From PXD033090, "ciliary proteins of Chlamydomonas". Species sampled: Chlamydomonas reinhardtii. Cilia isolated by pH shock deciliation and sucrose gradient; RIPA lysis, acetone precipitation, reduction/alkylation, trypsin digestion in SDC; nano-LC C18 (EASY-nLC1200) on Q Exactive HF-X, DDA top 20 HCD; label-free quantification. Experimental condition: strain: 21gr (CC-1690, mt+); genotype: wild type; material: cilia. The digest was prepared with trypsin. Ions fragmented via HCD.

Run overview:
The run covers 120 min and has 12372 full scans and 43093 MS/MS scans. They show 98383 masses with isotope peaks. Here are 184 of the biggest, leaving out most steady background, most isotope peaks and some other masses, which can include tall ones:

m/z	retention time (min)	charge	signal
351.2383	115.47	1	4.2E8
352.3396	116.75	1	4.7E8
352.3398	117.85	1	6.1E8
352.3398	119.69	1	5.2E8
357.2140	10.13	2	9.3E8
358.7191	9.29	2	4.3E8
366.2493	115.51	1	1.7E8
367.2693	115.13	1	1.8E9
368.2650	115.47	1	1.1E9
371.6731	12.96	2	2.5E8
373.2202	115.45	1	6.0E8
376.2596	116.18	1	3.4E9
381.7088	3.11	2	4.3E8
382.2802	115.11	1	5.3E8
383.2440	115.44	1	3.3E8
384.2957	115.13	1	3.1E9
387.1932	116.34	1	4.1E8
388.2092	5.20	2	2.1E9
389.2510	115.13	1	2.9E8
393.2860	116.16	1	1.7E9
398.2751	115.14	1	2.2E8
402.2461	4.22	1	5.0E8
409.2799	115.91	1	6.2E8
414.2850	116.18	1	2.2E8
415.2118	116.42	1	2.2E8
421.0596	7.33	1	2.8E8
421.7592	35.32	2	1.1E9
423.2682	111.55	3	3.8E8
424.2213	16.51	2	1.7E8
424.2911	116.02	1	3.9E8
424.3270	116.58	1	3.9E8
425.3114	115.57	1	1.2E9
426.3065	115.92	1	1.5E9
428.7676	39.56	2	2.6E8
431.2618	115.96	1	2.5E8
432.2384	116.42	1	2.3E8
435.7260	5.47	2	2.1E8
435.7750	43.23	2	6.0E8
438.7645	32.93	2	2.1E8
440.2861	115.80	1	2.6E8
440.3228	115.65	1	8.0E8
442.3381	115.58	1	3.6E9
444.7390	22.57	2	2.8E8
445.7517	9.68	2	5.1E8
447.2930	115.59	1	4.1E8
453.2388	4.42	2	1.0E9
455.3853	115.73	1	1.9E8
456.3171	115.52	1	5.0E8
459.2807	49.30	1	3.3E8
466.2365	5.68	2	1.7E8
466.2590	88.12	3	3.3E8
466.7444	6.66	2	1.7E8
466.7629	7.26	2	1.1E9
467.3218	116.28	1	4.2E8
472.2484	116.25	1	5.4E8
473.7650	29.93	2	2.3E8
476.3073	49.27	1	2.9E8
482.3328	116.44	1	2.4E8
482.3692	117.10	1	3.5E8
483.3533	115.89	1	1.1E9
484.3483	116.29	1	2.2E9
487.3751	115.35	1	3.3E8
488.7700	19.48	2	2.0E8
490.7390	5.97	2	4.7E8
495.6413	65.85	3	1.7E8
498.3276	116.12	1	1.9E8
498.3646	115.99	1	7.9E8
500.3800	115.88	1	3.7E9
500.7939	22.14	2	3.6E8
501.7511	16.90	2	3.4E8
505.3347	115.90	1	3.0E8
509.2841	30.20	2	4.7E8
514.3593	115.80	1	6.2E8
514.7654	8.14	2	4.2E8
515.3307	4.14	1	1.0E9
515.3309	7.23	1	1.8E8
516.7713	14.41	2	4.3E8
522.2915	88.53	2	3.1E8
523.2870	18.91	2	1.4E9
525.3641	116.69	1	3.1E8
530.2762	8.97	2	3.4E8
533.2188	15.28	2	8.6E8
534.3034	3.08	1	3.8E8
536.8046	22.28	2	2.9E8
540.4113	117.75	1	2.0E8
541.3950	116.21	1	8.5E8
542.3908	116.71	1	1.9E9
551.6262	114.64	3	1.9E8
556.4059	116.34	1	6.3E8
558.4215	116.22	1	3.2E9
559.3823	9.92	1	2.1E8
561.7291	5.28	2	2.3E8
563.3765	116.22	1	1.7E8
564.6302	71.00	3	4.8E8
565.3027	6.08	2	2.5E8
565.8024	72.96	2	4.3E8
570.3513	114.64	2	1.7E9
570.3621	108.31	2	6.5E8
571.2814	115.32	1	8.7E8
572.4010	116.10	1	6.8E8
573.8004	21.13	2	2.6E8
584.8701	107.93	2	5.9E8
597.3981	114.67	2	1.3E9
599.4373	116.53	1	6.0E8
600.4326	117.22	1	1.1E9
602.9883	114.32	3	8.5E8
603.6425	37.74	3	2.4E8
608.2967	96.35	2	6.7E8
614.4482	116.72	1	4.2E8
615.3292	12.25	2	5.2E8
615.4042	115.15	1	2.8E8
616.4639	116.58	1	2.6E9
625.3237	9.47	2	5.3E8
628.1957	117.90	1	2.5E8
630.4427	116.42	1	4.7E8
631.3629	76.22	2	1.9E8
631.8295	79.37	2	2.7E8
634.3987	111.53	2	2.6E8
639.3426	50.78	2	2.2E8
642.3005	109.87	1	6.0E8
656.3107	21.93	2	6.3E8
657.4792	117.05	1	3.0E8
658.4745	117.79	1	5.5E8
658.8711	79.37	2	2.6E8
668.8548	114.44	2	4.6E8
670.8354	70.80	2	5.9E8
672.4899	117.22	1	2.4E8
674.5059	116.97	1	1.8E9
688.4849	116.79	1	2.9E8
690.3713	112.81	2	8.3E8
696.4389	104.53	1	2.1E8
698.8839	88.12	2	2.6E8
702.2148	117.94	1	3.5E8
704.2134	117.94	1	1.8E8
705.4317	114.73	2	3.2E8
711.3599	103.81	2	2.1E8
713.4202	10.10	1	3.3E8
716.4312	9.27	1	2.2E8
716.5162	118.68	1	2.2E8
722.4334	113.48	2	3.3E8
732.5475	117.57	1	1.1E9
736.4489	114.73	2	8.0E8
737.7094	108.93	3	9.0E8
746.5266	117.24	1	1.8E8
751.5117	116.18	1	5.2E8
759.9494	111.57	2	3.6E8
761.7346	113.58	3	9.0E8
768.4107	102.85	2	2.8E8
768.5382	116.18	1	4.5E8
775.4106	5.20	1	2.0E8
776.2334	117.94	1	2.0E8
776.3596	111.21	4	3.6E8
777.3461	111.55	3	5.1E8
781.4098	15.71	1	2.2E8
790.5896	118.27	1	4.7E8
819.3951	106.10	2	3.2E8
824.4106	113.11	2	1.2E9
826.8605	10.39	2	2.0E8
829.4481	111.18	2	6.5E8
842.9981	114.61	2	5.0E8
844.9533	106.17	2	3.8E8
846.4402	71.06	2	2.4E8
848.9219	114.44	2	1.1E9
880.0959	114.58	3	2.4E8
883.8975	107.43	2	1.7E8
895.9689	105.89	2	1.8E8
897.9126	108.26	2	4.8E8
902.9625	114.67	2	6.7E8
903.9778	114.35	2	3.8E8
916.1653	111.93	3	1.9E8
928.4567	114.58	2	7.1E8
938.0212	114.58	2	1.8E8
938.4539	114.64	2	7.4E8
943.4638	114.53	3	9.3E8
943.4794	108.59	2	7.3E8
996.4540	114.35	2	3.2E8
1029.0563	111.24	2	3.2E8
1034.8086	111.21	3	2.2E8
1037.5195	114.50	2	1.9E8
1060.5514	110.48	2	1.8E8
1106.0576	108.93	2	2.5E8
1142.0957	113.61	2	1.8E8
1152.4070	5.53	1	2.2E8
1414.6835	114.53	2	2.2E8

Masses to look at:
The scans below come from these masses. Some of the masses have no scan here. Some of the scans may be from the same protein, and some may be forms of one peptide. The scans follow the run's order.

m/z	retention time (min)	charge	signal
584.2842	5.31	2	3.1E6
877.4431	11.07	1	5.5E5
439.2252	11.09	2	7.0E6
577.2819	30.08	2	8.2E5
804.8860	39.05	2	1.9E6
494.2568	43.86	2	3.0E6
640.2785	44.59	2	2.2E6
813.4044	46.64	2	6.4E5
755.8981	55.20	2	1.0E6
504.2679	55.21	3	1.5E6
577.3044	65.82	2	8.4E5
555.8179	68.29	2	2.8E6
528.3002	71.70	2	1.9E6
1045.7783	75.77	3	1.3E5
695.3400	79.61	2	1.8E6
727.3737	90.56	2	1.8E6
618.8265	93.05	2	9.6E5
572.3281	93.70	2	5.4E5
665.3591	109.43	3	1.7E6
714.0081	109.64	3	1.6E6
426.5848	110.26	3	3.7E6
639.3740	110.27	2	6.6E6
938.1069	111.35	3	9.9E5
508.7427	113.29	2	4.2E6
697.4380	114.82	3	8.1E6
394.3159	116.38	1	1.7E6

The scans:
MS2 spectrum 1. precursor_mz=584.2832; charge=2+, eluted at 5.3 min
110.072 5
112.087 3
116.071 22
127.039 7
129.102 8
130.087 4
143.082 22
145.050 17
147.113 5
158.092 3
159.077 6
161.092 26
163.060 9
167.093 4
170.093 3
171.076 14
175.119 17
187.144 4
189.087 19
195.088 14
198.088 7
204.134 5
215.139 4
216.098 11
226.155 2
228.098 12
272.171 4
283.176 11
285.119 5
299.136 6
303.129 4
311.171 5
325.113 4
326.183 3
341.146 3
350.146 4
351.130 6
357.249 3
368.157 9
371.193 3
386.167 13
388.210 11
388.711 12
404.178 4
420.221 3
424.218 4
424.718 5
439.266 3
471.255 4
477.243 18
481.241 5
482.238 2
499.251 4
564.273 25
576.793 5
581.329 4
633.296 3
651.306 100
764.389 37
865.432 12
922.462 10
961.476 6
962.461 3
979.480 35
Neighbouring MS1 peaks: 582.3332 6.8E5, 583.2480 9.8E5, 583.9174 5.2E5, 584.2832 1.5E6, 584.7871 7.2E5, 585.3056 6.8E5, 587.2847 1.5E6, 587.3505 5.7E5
Candidates:
1. STGGTISSGGSTR (very high, 99%)
Peak annotations:
| m/z | ion |
|---|---|
| 651.306 | y7 |
| 764.389 | y8 |
| 979.480 | y11 |
| 161.092 | a2 |
| 564.273 | y6 |
| 189.087 | b2 |
| 477.243 | y5 |
| 175.119 | y1 |
| 171.076 | b2-H2O |
| 386.167 | b5-H2O |
| 865.432 | y9 |
| 228.098 | b3-H2O |
| 216.098 | int(TGG) |
| 922.462 | y10 |
| 198.088 | int(TGG-H2O) |
| 961.476 | y11-H2O |
| 159.077 | int(TG) |
| 285.119 | b4-H2O |
| 481.241 | y11-H2O^2+ |
| 303.129 | b4 |
| 187.144 | int(TI-CO) |
| 499.251 | b6-H2O |
| 215.139 | int(TI) |
| 424.218 | y9-H2O^2+ |
| 404.178 | b5 |
| 962.461 | y11-NH3 |
| 633.296 | y7-H2O |
| 420.221 | y4 |
| 158.092 | y1-NH3 |
| 112.087 | imm. R-NH3 |

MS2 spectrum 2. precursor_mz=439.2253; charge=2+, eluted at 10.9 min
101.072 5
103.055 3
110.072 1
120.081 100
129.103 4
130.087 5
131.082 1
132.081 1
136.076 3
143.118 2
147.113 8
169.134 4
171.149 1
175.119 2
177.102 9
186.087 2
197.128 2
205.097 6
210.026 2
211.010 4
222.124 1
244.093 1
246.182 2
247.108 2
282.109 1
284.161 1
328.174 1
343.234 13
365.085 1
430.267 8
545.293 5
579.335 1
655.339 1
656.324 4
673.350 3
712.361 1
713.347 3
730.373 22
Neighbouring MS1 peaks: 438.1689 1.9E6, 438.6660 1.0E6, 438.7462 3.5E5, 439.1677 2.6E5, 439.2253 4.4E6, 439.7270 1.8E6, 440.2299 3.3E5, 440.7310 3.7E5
Candidates:
1. FGQDSPVK (very high, 99%)
Peak annotations:
| m/z | ion |
|---|---|
| 120.081 | imm. F |
| 730.373 | y7 |
| 343.234 | y3 |
| 177.102 | a2 |
| 147.113 | y1 |
| 430.267 | y4 |
| 205.097 | b2 |
| 545.293 | y5 |
| 101.072 | imm. Q |
| 130.087 | y1-NH3 |
| 656.324 | y6-NH3 |
| 129.103 | y1-H2O |
| 169.134 | int(PV-CO) |
| 673.350 | y6 |
| 713.347 | y7-NH3 |
| 197.128 | int(PV) |
| 246.182 | y2 |
| 186.087 | int(GQ) |
| 712.361 | y7-H2O |
| 328.174 | y6-H2O^2+ |
| 655.339 | y6-H2O |
| 284.161 | int(SPV) |
| 244.093 | int(QD) |

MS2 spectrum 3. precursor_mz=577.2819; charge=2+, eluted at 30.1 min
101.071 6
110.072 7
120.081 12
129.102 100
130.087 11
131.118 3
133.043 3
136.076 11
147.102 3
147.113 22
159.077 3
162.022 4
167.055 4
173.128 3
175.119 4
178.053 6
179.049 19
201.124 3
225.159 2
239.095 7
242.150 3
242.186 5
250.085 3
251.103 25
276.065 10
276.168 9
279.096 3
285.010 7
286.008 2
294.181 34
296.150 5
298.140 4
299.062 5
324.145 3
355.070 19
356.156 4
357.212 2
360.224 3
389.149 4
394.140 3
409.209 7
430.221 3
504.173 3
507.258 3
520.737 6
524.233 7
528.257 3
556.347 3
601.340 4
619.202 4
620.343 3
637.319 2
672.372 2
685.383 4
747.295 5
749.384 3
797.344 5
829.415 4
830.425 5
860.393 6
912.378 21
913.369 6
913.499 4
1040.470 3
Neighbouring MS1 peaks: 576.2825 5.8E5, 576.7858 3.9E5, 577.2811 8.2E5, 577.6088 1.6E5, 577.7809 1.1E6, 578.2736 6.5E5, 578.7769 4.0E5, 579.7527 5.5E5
Candidates:
1. LKDC(+57.02)IDDFK (very high, 99%)
Peak annotations:
| m/z | ion |
|---|---|
| 129.102 | y1-H2O |
| 294.181 | y2 |
| 147.113 | y1 |
| 912.378 | y7 |
| 120.081 | imm. F |
| 130.087 | y1-NH3 |
| 409.209 | y3 |
| 524.233 | y4 |
| 520.737 | y8^2+ |
| 797.344 | y6 |
| 242.186 | b2 |
| 389.149 | int(DC(+57.02)I) |
| 504.173 | int(DC(+57.02)ID) |
| 133.043 | imm. C(cam) |
| 1040.470 | y8 |
| 357.212 | b3 |
| 225.159 | b2-NH3 |
| 637.319 | y5 |

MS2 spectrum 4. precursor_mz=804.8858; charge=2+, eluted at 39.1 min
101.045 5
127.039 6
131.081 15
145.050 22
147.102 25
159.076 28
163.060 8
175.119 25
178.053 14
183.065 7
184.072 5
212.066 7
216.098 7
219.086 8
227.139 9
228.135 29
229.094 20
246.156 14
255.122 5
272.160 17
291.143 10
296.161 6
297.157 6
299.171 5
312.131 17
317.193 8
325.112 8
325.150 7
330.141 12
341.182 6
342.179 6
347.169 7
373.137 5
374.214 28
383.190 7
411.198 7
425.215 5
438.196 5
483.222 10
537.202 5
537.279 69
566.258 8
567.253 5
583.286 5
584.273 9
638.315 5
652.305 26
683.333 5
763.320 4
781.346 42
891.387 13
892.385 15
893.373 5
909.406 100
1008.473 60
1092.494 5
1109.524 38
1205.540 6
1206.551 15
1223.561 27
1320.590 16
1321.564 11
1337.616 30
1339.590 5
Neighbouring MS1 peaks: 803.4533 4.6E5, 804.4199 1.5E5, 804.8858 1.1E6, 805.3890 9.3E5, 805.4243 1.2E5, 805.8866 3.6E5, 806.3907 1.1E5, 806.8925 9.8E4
Candidates:
1. SAINNTVQEDYGAAR (very high, 99%)
Peak annotations:
| m/z | ion |
|---|---|
| 909.406 | y8 |
| 537.279 | y5 |
| 1008.473 | y9 |
| 781.346 | y7 |
| 1109.524 | y10 |
| 1337.616 | y12 |
| 228.135 | int(IN) |
| 159.076 | b2 |
| 374.214 | y4 |
| 1223.561 | y11 |
| 652.305 | y6 |
| 175.119 | y1 |
| 229.094 | int(NN) |
| 272.160 | b3 |
| 312.131 | int(NNT-H2O) |
| 1320.590 | y12-NH3 |
| 131.081 | a2 |
| 892.385 | y8-NH3 |
| 246.156 | y2 |
| 891.387 | y8-H2O |
| 330.141 | int(NNT) |
| 483.222 | b5-NH3 |
| 317.193 | y3 |
| 216.098 | int(NT) |
| 342.179 | int(INN) |
| 373.137 | int(QED) |
| 1092.494 | y10-NH3 |
| 683.333 | b7-NH3 |
| 583.286 | b6-H2O |
| 299.171 | int(AIN) |

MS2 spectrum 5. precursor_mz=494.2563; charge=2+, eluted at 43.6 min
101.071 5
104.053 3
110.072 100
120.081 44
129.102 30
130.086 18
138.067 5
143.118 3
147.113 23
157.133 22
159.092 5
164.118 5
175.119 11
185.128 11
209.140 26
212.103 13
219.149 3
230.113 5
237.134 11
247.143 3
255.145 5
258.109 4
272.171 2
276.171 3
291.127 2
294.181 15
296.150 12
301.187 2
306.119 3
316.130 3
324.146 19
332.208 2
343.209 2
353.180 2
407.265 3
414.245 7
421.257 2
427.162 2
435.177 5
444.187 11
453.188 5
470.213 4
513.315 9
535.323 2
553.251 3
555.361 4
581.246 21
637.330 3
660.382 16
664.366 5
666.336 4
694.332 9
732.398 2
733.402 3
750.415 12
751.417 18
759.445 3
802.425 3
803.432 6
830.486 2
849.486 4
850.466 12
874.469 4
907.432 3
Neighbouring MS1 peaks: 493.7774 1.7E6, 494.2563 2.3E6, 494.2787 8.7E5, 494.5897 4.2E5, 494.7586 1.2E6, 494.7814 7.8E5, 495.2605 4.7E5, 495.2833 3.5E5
Candidates:
1. HWEQIFK (very high, 99%)
Peak annotations:
| m/z | ion |
|---|---|
| 110.072 | imm. H |
| 120.081 | imm. F |
| 129.102 | y1-H2O |
| 147.113 | y1 |
| 581.246 | b4 |
| 324.146 | b2 |
| 130.086 | y1-NH3 |
| 294.181 | y2 |
| 296.150 | a2 |
| 444.187 | int(WEQ) |
| 694.332 | b5 |
| 230.113 | int(EQ-CO) |
| 435.177 | b3-H2O |
| 159.092 | imm. W |
| 664.366 | y5 |
| 101.071 | imm. Q |
| 453.188 | b3 |
| 258.109 | int(EQ) |
| 666.336 | a5 |
| 407.265 | y3 |
| 316.130 | int(WE) |
| 276.171 | y2-H2O |
| 553.251 | a4 |
| 291.127 | b4^2+ |
| 535.323 | y4 |

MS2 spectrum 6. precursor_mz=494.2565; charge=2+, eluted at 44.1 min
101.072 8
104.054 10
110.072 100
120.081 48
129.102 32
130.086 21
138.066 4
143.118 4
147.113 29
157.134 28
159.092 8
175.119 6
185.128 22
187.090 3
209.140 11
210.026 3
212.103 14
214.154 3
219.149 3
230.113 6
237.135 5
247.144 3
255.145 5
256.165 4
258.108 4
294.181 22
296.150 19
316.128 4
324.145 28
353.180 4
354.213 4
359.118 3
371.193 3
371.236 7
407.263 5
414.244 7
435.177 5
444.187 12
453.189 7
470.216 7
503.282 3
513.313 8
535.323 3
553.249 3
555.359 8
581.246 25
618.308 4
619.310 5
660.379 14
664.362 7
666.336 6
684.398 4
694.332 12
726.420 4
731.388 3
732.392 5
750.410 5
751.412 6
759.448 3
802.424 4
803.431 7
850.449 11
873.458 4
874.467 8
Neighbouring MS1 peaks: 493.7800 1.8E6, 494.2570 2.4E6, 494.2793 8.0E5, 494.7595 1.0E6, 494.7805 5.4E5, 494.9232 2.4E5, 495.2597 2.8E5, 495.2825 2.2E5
Same precursor as scan 5. Recurring here: scan 5's b3, b4, b5, y1, y2, y3, y4 and y5.
Candidates:
1. HWEQIFK (very high, 99%)
Peak annotations:
| m/z | ion |
|---|---|
| 110.072 | imm. H |
| 120.081 | imm. F |
| 129.102 | y1-H2O |
| 147.113 | y1 |
| 324.145 | b2 |
| 581.246 | b4 |
| 294.181 | y2 |
| 130.086 | y1-NH3 |
| 296.150 | a2 |
| 694.332 | b5 |
| 444.187 | int(WEQ) |
| 850.449 | y6 |
| 101.072 | imm. Q |
| 159.092 | imm. W |
| 453.189 | b3 |
| 664.362 | y5 |
| 230.113 | int(EQ-CO) |
| 666.336 | a5 |
| 435.177 | b3-H2O |
| 407.263 | y3 |
| 258.108 | int(EQ) |
| 353.180 | int(EQI-H2O) |
| 316.128 | int(WE) |
| 553.249 | a4 |
| 371.193 | int(EQI) |
| 535.323 | y4 |
Apparently also in the isolation window: IAALDDQLK (2+), giving b2 185.128, b3 256.165, y4 503.282, y5 618.308, y6 731.388

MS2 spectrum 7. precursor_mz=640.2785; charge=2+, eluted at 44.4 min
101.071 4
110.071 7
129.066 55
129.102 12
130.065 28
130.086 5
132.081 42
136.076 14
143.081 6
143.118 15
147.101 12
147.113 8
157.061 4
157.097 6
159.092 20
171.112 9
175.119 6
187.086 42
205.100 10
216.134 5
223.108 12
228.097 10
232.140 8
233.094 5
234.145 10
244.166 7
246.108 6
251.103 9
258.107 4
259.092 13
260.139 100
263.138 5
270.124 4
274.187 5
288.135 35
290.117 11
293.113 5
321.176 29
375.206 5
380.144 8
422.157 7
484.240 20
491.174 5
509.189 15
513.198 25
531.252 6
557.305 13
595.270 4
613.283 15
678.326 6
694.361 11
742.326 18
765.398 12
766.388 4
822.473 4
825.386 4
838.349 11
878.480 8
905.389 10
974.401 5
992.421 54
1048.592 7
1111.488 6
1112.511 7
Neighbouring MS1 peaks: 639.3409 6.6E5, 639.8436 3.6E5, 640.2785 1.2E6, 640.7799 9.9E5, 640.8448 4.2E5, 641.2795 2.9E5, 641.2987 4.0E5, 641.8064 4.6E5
Candidates:
1. TWSYEEYSSK (very high, 99%)
Peak annotations:
| m/z | ion |
|---|---|
| 260.139 | a2 |
| 992.421 | y8 |
| 288.135 | b2 |
| 321.176 | y3 |
| 484.240 | y4 |
| 159.092 | imm. W |
| 742.326 | y6 |
| 509.189 | int(SYEE) |
| 613.283 | y5 |
| 136.076 | imm. Y |
| 259.092 | int(EE) |
| 129.102 | y1-H2O |
| 223.108 | int(SY-CO) |
| 234.145 | y2 |
| 905.389 | y7 |
| 251.103 | int(SY) |
| 147.113 | y1 |
| 380.144 | int(SYE) |
| 422.157 | int(YEE) |
| 293.113 | int(YE) |
| 130.086 | y1-NH3 |
| 216.134 | y2-H2O |
| 595.270 | y5-H2O |
| 270.124 | b2-H2O |
Apparently also in the isolation window: TMGLIAHPGEVR (2+), giving y1 175.119, b2 233.094, y2 274.187, b3 290.117, y5 557.305, y6 694.361, y7 765.398, y8 878.480, y10 1048.592

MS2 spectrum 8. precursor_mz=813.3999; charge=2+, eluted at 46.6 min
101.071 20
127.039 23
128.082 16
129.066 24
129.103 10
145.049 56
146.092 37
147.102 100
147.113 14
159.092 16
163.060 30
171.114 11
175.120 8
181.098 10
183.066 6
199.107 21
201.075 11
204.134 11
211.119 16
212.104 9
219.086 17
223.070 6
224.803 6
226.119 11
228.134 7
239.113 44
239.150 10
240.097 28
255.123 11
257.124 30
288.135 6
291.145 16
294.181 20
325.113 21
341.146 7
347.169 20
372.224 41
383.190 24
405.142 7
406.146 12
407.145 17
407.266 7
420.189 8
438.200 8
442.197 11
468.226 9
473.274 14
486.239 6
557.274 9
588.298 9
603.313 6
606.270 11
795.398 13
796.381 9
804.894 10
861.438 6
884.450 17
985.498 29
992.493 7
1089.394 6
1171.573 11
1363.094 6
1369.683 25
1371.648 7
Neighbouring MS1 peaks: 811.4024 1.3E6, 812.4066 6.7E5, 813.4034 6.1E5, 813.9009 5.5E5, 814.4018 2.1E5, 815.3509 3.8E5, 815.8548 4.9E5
Candidates:
1. QQPTWTAPQDTPAGK (very high, 99%)
Peak annotations:
| m/z | ion |
|---|---|
| 239.113 | b2-H2O |
| 372.224 | y4 |
| 257.124 | b2 |
| 985.498 | y10 |
| 240.097 | b2-NH3 |
| 1369.683 | y13 |
| 101.071 | a1 |
| 884.450 | y9 |
| 159.092 | imm. W |
| 147.113 | y1 |
| 473.274 | y5 |
| 795.398 | y8-H2O |
| 204.134 | y2 |
| 1171.573 | y11 |
| 442.197 | int(PQDT) |
| 226.119 | int(PAG) |
| 129.103 | y1-H2O |
| 804.894 | parent-NH3^2+ |
| 796.381 | y8-NH3 |
| 588.298 | y6 |
| 557.274 | int(PTWTA) |
| 438.200 | b4-NH3 |
| 341.146 | int(PQD) |

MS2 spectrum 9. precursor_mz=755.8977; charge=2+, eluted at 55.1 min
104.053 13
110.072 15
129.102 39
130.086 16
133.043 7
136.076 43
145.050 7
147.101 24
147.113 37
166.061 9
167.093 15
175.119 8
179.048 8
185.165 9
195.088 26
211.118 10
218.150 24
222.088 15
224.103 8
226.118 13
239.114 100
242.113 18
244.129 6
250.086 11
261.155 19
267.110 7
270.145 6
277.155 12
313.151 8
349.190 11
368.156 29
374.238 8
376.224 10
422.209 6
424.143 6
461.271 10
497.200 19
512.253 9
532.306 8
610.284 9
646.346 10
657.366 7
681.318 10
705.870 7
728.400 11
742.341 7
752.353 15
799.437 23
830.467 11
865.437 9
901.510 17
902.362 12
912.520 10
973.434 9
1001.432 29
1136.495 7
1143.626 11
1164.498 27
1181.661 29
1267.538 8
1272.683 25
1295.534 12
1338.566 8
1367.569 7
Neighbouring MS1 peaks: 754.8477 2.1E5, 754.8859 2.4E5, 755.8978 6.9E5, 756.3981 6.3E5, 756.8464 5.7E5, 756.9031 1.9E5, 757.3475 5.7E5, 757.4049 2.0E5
Candidates:
1. THEELAAINASLNK (very high, 99%)
Peak annotations:
| m/z | ion |
|---|---|
| 239.114 | b2 |
| 129.102 | y1-H2O |
| 147.113 | y1 |
| 368.156 | b3 |
| 1272.683 | y12 |
| 261.155 | y2 |
| 497.200 | b4 |
| 901.510 | y9 |
| 130.086 | y1-NH3 |
| 110.072 | imm. H |
| 752.353 | b7 |
| 1143.626 | y11 |
| 830.467 | y8 |
| 211.118 | a2 |
| 646.346 | y6 |
| 461.271 | y4 |
| 681.318 | b6 |
| 865.437 | b8 |
| 610.284 | b5 |
| 374.238 | y3 |
| 532.306 | y5 |
| 267.110 | int(HE) |
| 244.129 | y2-NH3 |

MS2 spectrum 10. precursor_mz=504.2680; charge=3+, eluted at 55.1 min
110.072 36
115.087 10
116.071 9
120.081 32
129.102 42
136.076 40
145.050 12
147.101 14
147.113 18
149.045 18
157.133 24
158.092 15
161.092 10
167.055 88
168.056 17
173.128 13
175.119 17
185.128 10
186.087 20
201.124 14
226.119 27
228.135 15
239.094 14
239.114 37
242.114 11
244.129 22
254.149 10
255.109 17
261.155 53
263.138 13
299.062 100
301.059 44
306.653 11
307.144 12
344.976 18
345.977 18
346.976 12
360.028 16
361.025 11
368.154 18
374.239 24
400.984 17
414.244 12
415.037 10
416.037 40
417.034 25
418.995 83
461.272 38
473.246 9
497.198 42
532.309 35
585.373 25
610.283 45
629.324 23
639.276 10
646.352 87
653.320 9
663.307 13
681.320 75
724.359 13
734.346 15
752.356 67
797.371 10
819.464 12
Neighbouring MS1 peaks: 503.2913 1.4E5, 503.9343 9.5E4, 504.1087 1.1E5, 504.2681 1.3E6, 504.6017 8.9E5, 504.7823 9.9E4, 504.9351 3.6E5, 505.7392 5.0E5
The same neutral mass as scan 9, in a different charge state and at about the same time. Recurring here: scan 9's b6, b7, y1, y2, y3, y4, y5 and y6.
Candidates:
1. THEELAAINASLNK (very high, 99%)
Peak annotations:
| m/z | ion |
|---|---|
| 646.352 | y6 |
| 681.320 | b6 |
| 752.356 | b7 |
| 261.155 | y2 |
| 610.283 | b5 |
| 129.102 | y1-H2O |
| 497.198 | b4 |
| 461.272 | y4 |
| 239.114 | b2 |
| 110.072 | imm. H |
| 532.309 | y5 |
| 374.239 | y3 |
| 629.324 | y6-NH3 |
| 244.129 | y2-NH3 |
| 368.154 | b3 |
| 147.113 | y1 |
| 734.346 | b7-H2O |
| 663.307 | b6-H2O |
| 724.359 | a7 |

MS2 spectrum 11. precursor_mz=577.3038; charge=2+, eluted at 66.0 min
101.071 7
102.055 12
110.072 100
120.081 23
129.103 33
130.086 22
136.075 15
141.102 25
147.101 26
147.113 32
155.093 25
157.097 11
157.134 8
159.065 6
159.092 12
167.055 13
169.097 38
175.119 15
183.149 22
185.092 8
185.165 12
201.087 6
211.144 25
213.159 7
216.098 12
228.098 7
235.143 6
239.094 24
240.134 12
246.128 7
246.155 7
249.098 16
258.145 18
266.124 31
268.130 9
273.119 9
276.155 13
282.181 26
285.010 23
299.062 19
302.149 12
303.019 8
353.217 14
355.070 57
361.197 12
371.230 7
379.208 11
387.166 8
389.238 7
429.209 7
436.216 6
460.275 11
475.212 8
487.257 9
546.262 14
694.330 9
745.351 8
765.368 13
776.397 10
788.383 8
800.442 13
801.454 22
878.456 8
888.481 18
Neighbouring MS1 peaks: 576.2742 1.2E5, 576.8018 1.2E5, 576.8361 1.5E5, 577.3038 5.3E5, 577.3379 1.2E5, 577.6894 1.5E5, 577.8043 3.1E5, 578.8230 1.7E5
Candidates:
1. HQLWEALEK (very high, 99%)
Peak annotations:
| m/z | ion |
|---|---|
| 110.072 | imm. H |
| 129.103 | y1-H2O |
| 147.113 | y1 |
| 266.124 | b2 |
| 130.086 | y1-NH3 |
| 258.145 | y2-H2O |
| 888.481 | y7 |
| 249.098 | b2-NH3 |
| 765.368 | b6 |
| 276.155 | y2 |
| 361.197 | b3-H2O |
| 102.055 | imm. E |
| 159.092 | imm. W |
| 460.275 | y4 |
| 379.208 | b3 |
| 694.330 | b5 |
| 878.456 | b7 |
| 387.166 | int(WEA) |
| 101.071 | imm. Q |
| 371.230 | y3-H2O |
| 389.238 | y3 |

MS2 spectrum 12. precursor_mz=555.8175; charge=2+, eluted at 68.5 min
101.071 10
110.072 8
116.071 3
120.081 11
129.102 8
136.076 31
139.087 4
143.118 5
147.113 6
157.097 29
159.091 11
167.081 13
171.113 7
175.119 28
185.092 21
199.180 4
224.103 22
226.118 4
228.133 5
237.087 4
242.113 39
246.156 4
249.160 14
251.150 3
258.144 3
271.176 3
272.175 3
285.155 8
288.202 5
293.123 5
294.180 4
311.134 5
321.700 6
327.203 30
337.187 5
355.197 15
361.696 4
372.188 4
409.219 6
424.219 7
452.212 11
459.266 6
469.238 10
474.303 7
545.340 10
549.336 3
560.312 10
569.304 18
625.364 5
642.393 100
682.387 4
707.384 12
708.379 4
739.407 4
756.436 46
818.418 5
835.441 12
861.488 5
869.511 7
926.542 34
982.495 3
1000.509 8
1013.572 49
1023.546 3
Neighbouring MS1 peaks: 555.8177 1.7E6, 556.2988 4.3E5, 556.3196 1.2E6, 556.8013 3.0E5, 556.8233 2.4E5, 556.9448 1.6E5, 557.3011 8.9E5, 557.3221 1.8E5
Candidates:
1. PSGLNPASVIR (very high, 99%)
Peak annotations:
| m/z | ion |
|---|---|
| 642.393 | y6 |
| 1013.572 | y10 |
| 756.436 | y7 |
| 242.113 | b3 |
| 926.542 | y9 |
| 327.203 | a4 |
| 157.097 | a2 |
| 175.119 | y1 |
| 224.103 | b3-H2O |
| 185.092 | b2 |
| 355.197 | b4 |
| 167.081 | b2-H2O |
| 452.212 | b5-NH3 |
| 469.238 | b5 |
| 545.340 | y5 |
| 285.155 | int(GLN) |
| 171.113 | int(GL) |
| 869.511 | y8 |
| 474.303 | y4 |
| 321.700 | y6^2+ |
| 228.133 | int(LN) |
| 625.364 | y6-NH3 |
| 143.118 | int(GL-CO) |
| 288.202 | y2 |
| 337.187 | b4-H2O |
| 372.188 | int(SGLN) |
| 739.407 | y7-NH3 |
| 258.144 | int(SGL) |
| 271.176 | y2-NH3 |

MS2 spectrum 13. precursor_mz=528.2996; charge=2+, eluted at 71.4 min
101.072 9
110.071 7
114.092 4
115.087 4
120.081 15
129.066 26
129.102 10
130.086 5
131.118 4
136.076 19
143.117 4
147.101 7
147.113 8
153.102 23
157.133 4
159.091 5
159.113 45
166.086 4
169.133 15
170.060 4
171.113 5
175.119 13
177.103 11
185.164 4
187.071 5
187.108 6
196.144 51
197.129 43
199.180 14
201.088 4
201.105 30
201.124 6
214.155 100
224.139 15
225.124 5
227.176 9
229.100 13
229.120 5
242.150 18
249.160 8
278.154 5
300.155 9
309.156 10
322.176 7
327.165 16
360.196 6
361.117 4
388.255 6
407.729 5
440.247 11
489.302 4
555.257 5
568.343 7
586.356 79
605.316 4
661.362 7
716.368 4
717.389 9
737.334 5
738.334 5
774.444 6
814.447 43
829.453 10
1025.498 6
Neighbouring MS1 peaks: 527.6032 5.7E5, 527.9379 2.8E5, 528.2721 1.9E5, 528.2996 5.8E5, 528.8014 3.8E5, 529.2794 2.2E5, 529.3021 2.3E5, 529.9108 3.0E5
Candidates:
1. QIPMPTQLK (very high, 99%)
Peak annotations:
| m/z | ion |
|---|---|
| 214.155 | a2 |
| 586.356 | y5 |
| 814.447 | y7 |
| 242.150 | b2 |
| 327.165 | int(PTQ) |
| 224.139 | b2-H2O |
| 440.247 | int(PTQL) |
| 309.156 | int(PTQ-H2O) |
| 129.102 | y1-H2O |
| 717.389 | y6 |
| 101.072 | a1 |
| 147.113 | y1 |
| 568.343 | y5-H2O |
| 322.176 | b3-NH3 |
| 388.255 | y3 |
| 555.257 | int(PMPTQ) |
| 130.086 | y1-NH3 |
| 225.124 | b2-NH3 |
| 407.729 | y7^2+ |
| 489.302 | y4 |

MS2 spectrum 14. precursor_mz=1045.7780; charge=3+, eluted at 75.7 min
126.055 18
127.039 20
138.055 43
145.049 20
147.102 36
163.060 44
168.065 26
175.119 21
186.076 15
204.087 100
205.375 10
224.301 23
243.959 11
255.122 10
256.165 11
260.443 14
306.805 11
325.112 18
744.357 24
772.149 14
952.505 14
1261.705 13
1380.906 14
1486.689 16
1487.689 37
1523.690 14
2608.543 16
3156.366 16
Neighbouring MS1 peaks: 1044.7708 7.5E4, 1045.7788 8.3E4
Candidates: unknown

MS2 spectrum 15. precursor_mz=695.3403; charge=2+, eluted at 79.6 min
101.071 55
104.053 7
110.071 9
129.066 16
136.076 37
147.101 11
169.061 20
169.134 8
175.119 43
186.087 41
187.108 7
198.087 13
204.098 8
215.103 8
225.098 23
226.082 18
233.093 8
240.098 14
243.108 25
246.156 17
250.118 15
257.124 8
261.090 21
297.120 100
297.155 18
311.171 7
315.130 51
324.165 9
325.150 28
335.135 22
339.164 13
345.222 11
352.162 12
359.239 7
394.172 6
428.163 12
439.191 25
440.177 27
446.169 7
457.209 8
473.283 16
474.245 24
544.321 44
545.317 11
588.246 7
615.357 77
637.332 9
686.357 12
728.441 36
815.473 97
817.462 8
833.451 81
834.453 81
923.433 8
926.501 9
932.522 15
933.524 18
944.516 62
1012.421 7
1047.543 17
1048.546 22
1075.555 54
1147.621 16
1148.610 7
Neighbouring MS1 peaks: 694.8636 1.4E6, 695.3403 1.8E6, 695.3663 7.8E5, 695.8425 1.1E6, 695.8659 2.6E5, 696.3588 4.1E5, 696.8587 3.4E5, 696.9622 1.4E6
Candidates:
1. EGQMESLAANIAR (high, 90%)
Peak annotations:
| m/z | ion |
|---|---|
| 297.120 | b3-H2O |
| 815.473 | y8 |
| 615.357 | y6 |
| 944.516 | y9 |
| 101.071 | imm. Q |
| 1075.555 | y10 |
| 315.130 | b3 |
| 544.321 | y5 |
| 175.119 | y1 |
| 186.087 | int(GQ) |
| 728.441 | y7 |
| 261.090 | int(ME) |
| 169.061 | b2-H2O |
| 246.156 | y2 |
| 473.283 | y4 |
| 428.163 | b4-H2O |
| 926.501 | y9-H2O |
| 233.093 | int(ME-CO) |
| 257.124 | int(AAN) |
| 359.239 | y3 |
| 104.053 | imm. M |
| 446.169 | b4 |
Apparently also in the isolation window: QNVDVPVYEAVR (2+), giving b2 243.108, y3 345.222, y5 637.332, y7 833.451, y8 932.522, y9 1047.543

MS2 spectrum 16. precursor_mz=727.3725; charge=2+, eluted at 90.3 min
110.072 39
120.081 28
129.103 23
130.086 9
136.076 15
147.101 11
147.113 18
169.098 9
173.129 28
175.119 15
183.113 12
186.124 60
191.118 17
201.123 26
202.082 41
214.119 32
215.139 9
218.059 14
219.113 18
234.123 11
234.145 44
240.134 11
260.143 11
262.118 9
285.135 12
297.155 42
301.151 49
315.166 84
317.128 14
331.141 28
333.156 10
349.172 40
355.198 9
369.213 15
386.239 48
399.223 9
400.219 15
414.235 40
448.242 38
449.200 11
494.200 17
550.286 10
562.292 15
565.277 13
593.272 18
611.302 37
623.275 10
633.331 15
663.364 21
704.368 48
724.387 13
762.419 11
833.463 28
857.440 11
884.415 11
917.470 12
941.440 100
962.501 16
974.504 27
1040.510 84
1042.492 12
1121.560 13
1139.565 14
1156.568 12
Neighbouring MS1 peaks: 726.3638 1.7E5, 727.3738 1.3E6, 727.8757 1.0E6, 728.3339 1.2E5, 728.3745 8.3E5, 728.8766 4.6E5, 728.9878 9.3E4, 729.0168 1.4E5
Candidates:
1. ISNVVGC(+57.02)LYVDSK (very high, 99%)
Peak annotations:
| m/z | ion |
|---|---|
| 941.440 | y8 |
| 315.166 | b3 |
| 1040.510 | y9 |
| 186.124 | int(NV-CO) |
| 301.151 | int(SNV) |
| 386.239 | a4 |
| 234.145 | y2 |
| 297.155 | b3-H2O |
| 202.082 | int(SN) |
| 349.172 | y3 |
| 414.235 | b4 |
| 448.242 | y4 |
| 611.302 | y5 |
| 214.119 | int(NV) |
| 173.129 | a2 |
| 331.141 | int(GC(+57.02)L) |
| 201.123 | b2 |
| 129.103 | y1-H2O |
| 147.113 | y1 |
| 400.219 | int(SNVV) |
| 136.076 | imm. Y |
| 317.128 | int(VGC(+57.02)) |
| 218.059 | int(GC(+57.02)) |
| 1121.560 | y10-H2O |
| 724.387 | y6 |
| 183.113 | b2-H2O |
| 884.415 | y7 |
| 130.086 | y1-NH3 |
Apparently also in the isolation window: AFNFGNVAAGATASR (2+), giving y1 175.119, b2 219.113, b3 333.156, y6 562.292, y7 633.331, y8 704.368, y11 974.504

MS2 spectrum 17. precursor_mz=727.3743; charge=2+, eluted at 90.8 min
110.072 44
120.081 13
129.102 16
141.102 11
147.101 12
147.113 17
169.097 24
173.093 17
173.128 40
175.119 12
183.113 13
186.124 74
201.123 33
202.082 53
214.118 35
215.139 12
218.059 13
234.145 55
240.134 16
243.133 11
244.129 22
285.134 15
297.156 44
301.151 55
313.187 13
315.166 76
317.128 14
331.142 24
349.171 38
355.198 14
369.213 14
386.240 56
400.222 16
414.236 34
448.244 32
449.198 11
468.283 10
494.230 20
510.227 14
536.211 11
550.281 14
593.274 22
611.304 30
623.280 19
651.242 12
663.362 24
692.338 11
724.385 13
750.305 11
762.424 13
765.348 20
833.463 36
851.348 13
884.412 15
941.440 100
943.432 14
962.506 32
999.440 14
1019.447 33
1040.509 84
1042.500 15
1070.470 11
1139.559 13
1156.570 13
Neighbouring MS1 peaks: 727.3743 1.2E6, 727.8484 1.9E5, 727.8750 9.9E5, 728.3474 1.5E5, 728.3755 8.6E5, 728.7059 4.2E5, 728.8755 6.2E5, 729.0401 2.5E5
Same precursor as scan 16. The peaks in common include that scan's y2, y3, y4, y5, y6, y7, y8 and y9.
Candidates:
1. ISNVVGC(+57.02)LYVDSK (very high, 99%)
Peak annotations:
| m/z | ion |
|---|---|
| 941.440 | y8 |
| 1040.509 | y9 |
| 315.166 | b3 |
| 386.240 | a4 |
| 301.151 | int(SNV) |
| 234.145 | y2 |
| 297.156 | b3-H2O |
| 173.128 | a2 |
| 349.171 | y3 |
| 414.236 | b4 |
| 201.123 | b2 |
| 448.244 | y4 |
| 611.304 | y5 |
| 331.142 | int(GC(+57.02)L) |
| 147.113 | y1 |
| 400.222 | int(SNVV) |
| 129.102 | y1-H2O |
| 884.412 | y7 |
| 317.128 | int(VGC(+57.02)) |
| 183.113 | b2-H2O |
| 724.385 | y6 |
| 313.187 | int(NVV) |

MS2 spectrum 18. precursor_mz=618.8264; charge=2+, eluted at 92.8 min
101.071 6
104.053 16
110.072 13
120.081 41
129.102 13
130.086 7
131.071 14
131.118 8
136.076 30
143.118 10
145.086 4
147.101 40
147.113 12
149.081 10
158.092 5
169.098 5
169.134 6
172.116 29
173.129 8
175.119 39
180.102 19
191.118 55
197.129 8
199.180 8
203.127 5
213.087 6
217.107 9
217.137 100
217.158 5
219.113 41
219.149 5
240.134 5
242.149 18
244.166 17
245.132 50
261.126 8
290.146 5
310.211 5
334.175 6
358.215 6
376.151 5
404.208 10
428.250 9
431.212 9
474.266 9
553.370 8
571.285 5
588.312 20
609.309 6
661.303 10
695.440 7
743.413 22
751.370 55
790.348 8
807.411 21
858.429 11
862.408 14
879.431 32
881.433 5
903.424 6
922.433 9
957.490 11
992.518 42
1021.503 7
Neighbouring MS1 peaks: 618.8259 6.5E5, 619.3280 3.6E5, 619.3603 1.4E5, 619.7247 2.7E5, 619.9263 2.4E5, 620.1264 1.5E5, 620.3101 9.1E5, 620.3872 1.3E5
Candidates:
1. MLLQYNALDR (very high, 99%)
Peak annotations:
| m/z | ion |
|---|---|
| 217.137 | a2 |
| 751.370 | y6 |
| 245.132 | b2 |
| 992.518 | y8 |
| 175.119 | y1 |
| 879.431 | y7 |
| 136.076 | imm. Y |
| 588.312 | y5 |
| 242.149 | int(LQ) |
| 104.053 | imm. M |
| 862.408 | y7-NH3 |
| 474.266 | y4 |
| 431.212 | y7-H2O^2+ |
| 358.215 | b3 |
| 101.071 | imm. Q |
| 290.146 | y2 |
| 158.092 | y1-NH3 |
| 571.285 | y5-NH3 |

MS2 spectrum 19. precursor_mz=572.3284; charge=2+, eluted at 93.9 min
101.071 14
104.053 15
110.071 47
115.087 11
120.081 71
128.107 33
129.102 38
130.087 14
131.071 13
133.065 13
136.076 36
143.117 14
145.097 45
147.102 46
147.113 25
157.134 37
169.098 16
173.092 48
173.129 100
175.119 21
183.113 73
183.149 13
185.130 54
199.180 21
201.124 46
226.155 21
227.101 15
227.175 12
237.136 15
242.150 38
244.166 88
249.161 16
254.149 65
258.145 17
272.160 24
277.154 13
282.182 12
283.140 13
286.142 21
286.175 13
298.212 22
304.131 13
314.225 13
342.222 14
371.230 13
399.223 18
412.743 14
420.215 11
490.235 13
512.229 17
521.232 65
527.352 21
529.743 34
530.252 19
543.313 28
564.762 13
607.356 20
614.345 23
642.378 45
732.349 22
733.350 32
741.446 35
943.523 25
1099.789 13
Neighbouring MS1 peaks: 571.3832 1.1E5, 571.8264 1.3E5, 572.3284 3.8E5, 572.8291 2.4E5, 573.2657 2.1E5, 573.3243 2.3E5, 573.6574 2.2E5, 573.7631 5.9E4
Candidates:
1. VTAMVN(+0.98)GLLPK (very high, 99%)
Peak annotations:
| m/z | ion |
|---|---|
| 173.129 | a2 |
| 244.166 | y2 |
| 183.113 | b2-H2O |
| 254.149 | b3-H2O |
| 201.124 | b2 |
| 642.378 | y6 |
| 129.102 | y1-H2O |
| 741.446 | y7 |
| 943.523 | y9 |
| 147.113 | y1 |
| 272.160 | b3 |
| 226.155 | y2-H2O |
| 286.142 | int(N(+0.98)GL) |
| 527.352 | y5 |
| 399.223 | int(N(+0.98)GLL) |
| 104.053 | imm. M |
| 130.087 | y1-NH3 |
| 371.230 | y7^2+ |
| 304.131 | int(TAM) |

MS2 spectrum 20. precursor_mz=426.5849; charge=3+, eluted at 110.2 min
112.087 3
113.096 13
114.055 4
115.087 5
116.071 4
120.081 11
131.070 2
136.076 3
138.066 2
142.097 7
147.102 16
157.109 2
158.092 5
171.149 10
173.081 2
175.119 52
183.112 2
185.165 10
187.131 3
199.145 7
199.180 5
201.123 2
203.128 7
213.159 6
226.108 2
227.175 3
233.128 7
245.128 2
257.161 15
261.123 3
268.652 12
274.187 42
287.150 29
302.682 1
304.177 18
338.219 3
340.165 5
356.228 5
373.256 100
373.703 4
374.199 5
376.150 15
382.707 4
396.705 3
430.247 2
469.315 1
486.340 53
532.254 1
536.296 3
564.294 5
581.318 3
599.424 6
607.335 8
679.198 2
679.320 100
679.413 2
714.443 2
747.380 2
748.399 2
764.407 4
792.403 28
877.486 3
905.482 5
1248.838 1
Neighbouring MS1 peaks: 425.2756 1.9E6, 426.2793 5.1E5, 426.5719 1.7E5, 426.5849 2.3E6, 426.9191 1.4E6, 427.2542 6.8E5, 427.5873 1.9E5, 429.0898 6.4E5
Candidates:
1. FRPYDLLVVR (very high, 99%)
Peak annotations:
| m/z | ion |
|---|---|
| 373.256 | y3 |
| 679.320 | b5 |
| 486.340 | y4 |
| 175.119 | y1 |
| 274.187 | y2 |
| 287.150 | b2-NH3 |
| 792.403 | b6 |
| 304.177 | b2 |
| 257.161 | y2-NH3 |
| 376.150 | int(PYD) |
| 120.081 | imm. F |
| 185.165 | int(LV-CO) |
| 171.149 | int(VV-CO) |
| 199.145 | int(VV) |
| 233.128 | int(PY-CO) |
| 599.424 | y5 |
| 213.159 | int(LV) |
| 564.294 | b4 |
| 356.228 | y3-NH3 |
| 158.092 | y1-NH3 |
| 340.165 | b5^2+ |
| 199.180 | int(LL-CO) |
| 905.482 | b7 |
| 764.407 | a6 |
| 187.131 | y3^2+ |
| 227.175 | int(LL) |
| 136.076 | imm. Y |
| 536.296 | a4 |
| 112.087 | imm. R-NH3 |
| 261.123 | int(PY) |
| 396.705 | b6^2+ |
| 157.109 | y1-H2O |
| 469.315 | y4-NH3 |
| 532.254 | int(RPYD) |

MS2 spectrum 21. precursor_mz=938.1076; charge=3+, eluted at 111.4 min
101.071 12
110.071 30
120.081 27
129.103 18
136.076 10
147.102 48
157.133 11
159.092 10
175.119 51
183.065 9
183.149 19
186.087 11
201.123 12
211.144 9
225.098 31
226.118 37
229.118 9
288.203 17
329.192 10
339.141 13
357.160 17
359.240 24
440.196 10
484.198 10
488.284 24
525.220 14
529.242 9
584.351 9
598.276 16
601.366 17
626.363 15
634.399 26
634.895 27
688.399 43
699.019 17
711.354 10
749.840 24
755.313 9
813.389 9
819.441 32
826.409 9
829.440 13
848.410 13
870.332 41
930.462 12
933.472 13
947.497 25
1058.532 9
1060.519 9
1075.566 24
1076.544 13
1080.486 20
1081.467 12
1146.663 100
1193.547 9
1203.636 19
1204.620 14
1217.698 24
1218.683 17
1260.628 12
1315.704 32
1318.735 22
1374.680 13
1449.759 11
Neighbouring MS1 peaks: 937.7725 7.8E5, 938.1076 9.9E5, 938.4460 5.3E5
Candidates:
1. SHNWTEDPILDENGQQQMSIEAIR picked at isotope +1 (very high, 99%)
Peak annotations:
| m/z | ion |
|---|---|
| 175.119 | y1 |
| 688.399 | y6 |
| 870.332 | b7 |
| 819.441 | y7 |
| 225.098 | b2 |
| 110.071 | imm. H |
| 947.497 | y8 |
| 359.240 | y3 |
| 1075.566 | y9 |
| 488.284 | y4 |
| 1080.486 | b9 |
| 183.149 | int(PI-CO) |
| 288.203 | y2 |
| 601.366 | y5 |
| 525.220 | b4 |
| 1374.680 | y12 |
| 339.141 | b3 |
| 201.123 | int(SI) |
| 101.071 | imm. Q |
| 1260.628 | y11 |
| 930.462 | y8-NH3 |
| 186.087 | int(GQ) |
| 159.092 | imm. W |
| 484.198 | b8^2+ |
| 755.313 | b6 |
| 229.118 | int(LD) |
| 1193.547 | b10 |
| 211.144 | int(PI) |
| 1058.532 | y9-NH3 |

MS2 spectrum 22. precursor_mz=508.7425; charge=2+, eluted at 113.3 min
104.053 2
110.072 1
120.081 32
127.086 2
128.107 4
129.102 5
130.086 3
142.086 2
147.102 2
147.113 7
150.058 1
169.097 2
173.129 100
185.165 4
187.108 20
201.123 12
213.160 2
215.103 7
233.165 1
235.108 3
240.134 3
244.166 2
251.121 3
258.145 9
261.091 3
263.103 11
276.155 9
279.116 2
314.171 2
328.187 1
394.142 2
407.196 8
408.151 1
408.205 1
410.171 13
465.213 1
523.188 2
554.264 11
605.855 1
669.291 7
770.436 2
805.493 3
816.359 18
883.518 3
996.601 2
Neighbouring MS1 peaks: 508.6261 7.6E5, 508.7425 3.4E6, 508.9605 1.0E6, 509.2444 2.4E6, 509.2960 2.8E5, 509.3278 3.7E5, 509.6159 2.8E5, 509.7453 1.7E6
Candidates:
1. SLFDFMEK (very high, 99%)
Peak annotations:
| m/z | ion |
|---|---|
| 173.129 | a2 |
| 120.081 | imm. F |
| 816.359 | y6 |
| 410.171 | int(FDF) |
| 201.123 | b2 |
| 554.264 | y4 |
| 263.103 | int(FD) |
| 276.155 | y2 |
| 258.145 | y2-H2O |
| 407.196 | y3 |
| 669.291 | y5 |
| 147.113 | y1 |
| 129.102 | y1-H2O |
| 261.091 | int(ME) |
| 130.086 | y1-NH3 |
| 235.108 | int(FD-CO) |
| 251.121 | int(FM-CO) |
| 104.053 | imm. M |
| 279.116 | int(FM) |
| 394.142 | int(DFM) |
| 523.188 | int(DFME) |

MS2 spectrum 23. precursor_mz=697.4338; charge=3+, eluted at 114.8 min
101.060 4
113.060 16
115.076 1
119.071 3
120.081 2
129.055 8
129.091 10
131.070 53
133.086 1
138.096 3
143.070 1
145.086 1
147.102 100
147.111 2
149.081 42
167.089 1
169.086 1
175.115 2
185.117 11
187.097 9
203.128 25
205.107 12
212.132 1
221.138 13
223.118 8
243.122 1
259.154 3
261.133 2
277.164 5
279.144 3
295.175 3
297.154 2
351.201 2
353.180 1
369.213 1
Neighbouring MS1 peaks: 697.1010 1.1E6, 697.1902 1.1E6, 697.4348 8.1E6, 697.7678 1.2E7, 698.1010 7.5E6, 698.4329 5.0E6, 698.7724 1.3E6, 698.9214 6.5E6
Candidates: no peptide assigned

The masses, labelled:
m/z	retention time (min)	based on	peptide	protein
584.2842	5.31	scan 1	STGGTISSGGSTR	Uncharacterized protein (A0A2K3DJ93)
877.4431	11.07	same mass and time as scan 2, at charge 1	FGQDSPVK	AAA+ ATPase domain-containing protein (A0A2K3CUR8)
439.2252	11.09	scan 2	FGQDSPVK	AAA+ ATPase domain-containing protein (A0A2K3CUR8)
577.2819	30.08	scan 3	LKDC(+57.02)IDDFK	AAA+ ATPase domain-containing protein (A0A2K3CUR8)
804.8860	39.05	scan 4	SAINNTVQEDYGAAR	AAA+ ATPase domain-containing protein (A0A2K3CUR8)
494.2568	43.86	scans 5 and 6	HWEQIFK	AAA+ ATPase domain-containing protein (A0A2K3CUR8)
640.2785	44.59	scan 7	TWSYEEYSSK	AAA+ ATPase domain-containing protein (A0A2K3CUR8)
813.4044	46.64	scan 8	QQPTWTAPQDTPAGK	Pherophorin domain-containing protein (A8IYF5)
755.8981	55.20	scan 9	THEELAAINASLNK	AAA+ ATPase domain-containing protein (A0A2K3CUR8)
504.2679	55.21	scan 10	THEELAAINASLNK	AAA+ ATPase domain-containing protein (A0A2K3CUR8)
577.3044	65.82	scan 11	HQLWEALEK	Uncharacterized protein (A0A2K3DJ93)
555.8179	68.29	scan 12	PSGLNPASVIR	AAA+ ATPase domain-containing protein (A0A2K3CUR8)
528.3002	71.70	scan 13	QIPMPTQLK	AAA+ ATPase domain-containing protein (A0A2K3CUR8)
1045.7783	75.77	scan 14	unknown	-
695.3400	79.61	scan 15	EGQMESLAANIAR	AAA+ ATPase domain-containing protein (A0A2K3CUR8)
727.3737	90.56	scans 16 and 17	ISNVVGC(+57.02)LYVDSK	AAA+ ATPase domain-containing protein (A0A2K3CUR8)
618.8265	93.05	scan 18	MLLQYNALDR	AAA+ ATPase domain-containing protein (A0A2K3CUR8)
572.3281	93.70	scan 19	VTAMVN(+0.98)GLLPK	Pherophorin domain-containing protein (A8IYF5)
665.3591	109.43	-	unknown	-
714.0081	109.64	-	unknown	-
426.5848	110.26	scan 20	FRPYDLLVVR	AAA+ ATPase domain-containing protein (A0A2K3CUR8)
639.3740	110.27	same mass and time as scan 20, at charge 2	FRPYDLLVVR	AAA+ ATPase domain-containing protein (A0A2K3CUR8)
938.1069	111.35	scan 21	SHNWTEDPILDENGQQQMSIEAIR picked at isotope +1	AAA+ ATPase domain-containing protein (A0A2K3CUR8)
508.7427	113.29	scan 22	SLFDFMEK	AAA+ ATPase domain-containing protein (A0A2K3CUR8)
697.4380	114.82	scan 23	unknown	-
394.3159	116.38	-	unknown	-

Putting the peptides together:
- Scans 1 and 11: 2 peptides of Uncharacterized protein (CHLRE_07g324350v5, A0A2K3DJ93). These scans cover residues 173-185 and 396-404 of its 534 residues.
- Scans 2, 3, 4, 5, 6, 7, 9, 10, 12, 13, 15, 16, 17, 18, 20, 21 and 22: 14 peptides of AAA+ ATPase domain-containing protein (CHLRE_16g685450v5, A0A2K3CUR8). These scans cover residues 47-55, 173-180, 193-202, 519-529, 539-553, 571-580, 606-618, 743-769, 836-867, 893-901, 919-925 and 947-956 of its 4209 residues.
- Scans 8 and 19: 2 peptides of Pherophorin domain-containing protein (CHLRE_12g549000v5, A8IYF5). These scans cover residues 92-117 of its 493 residues.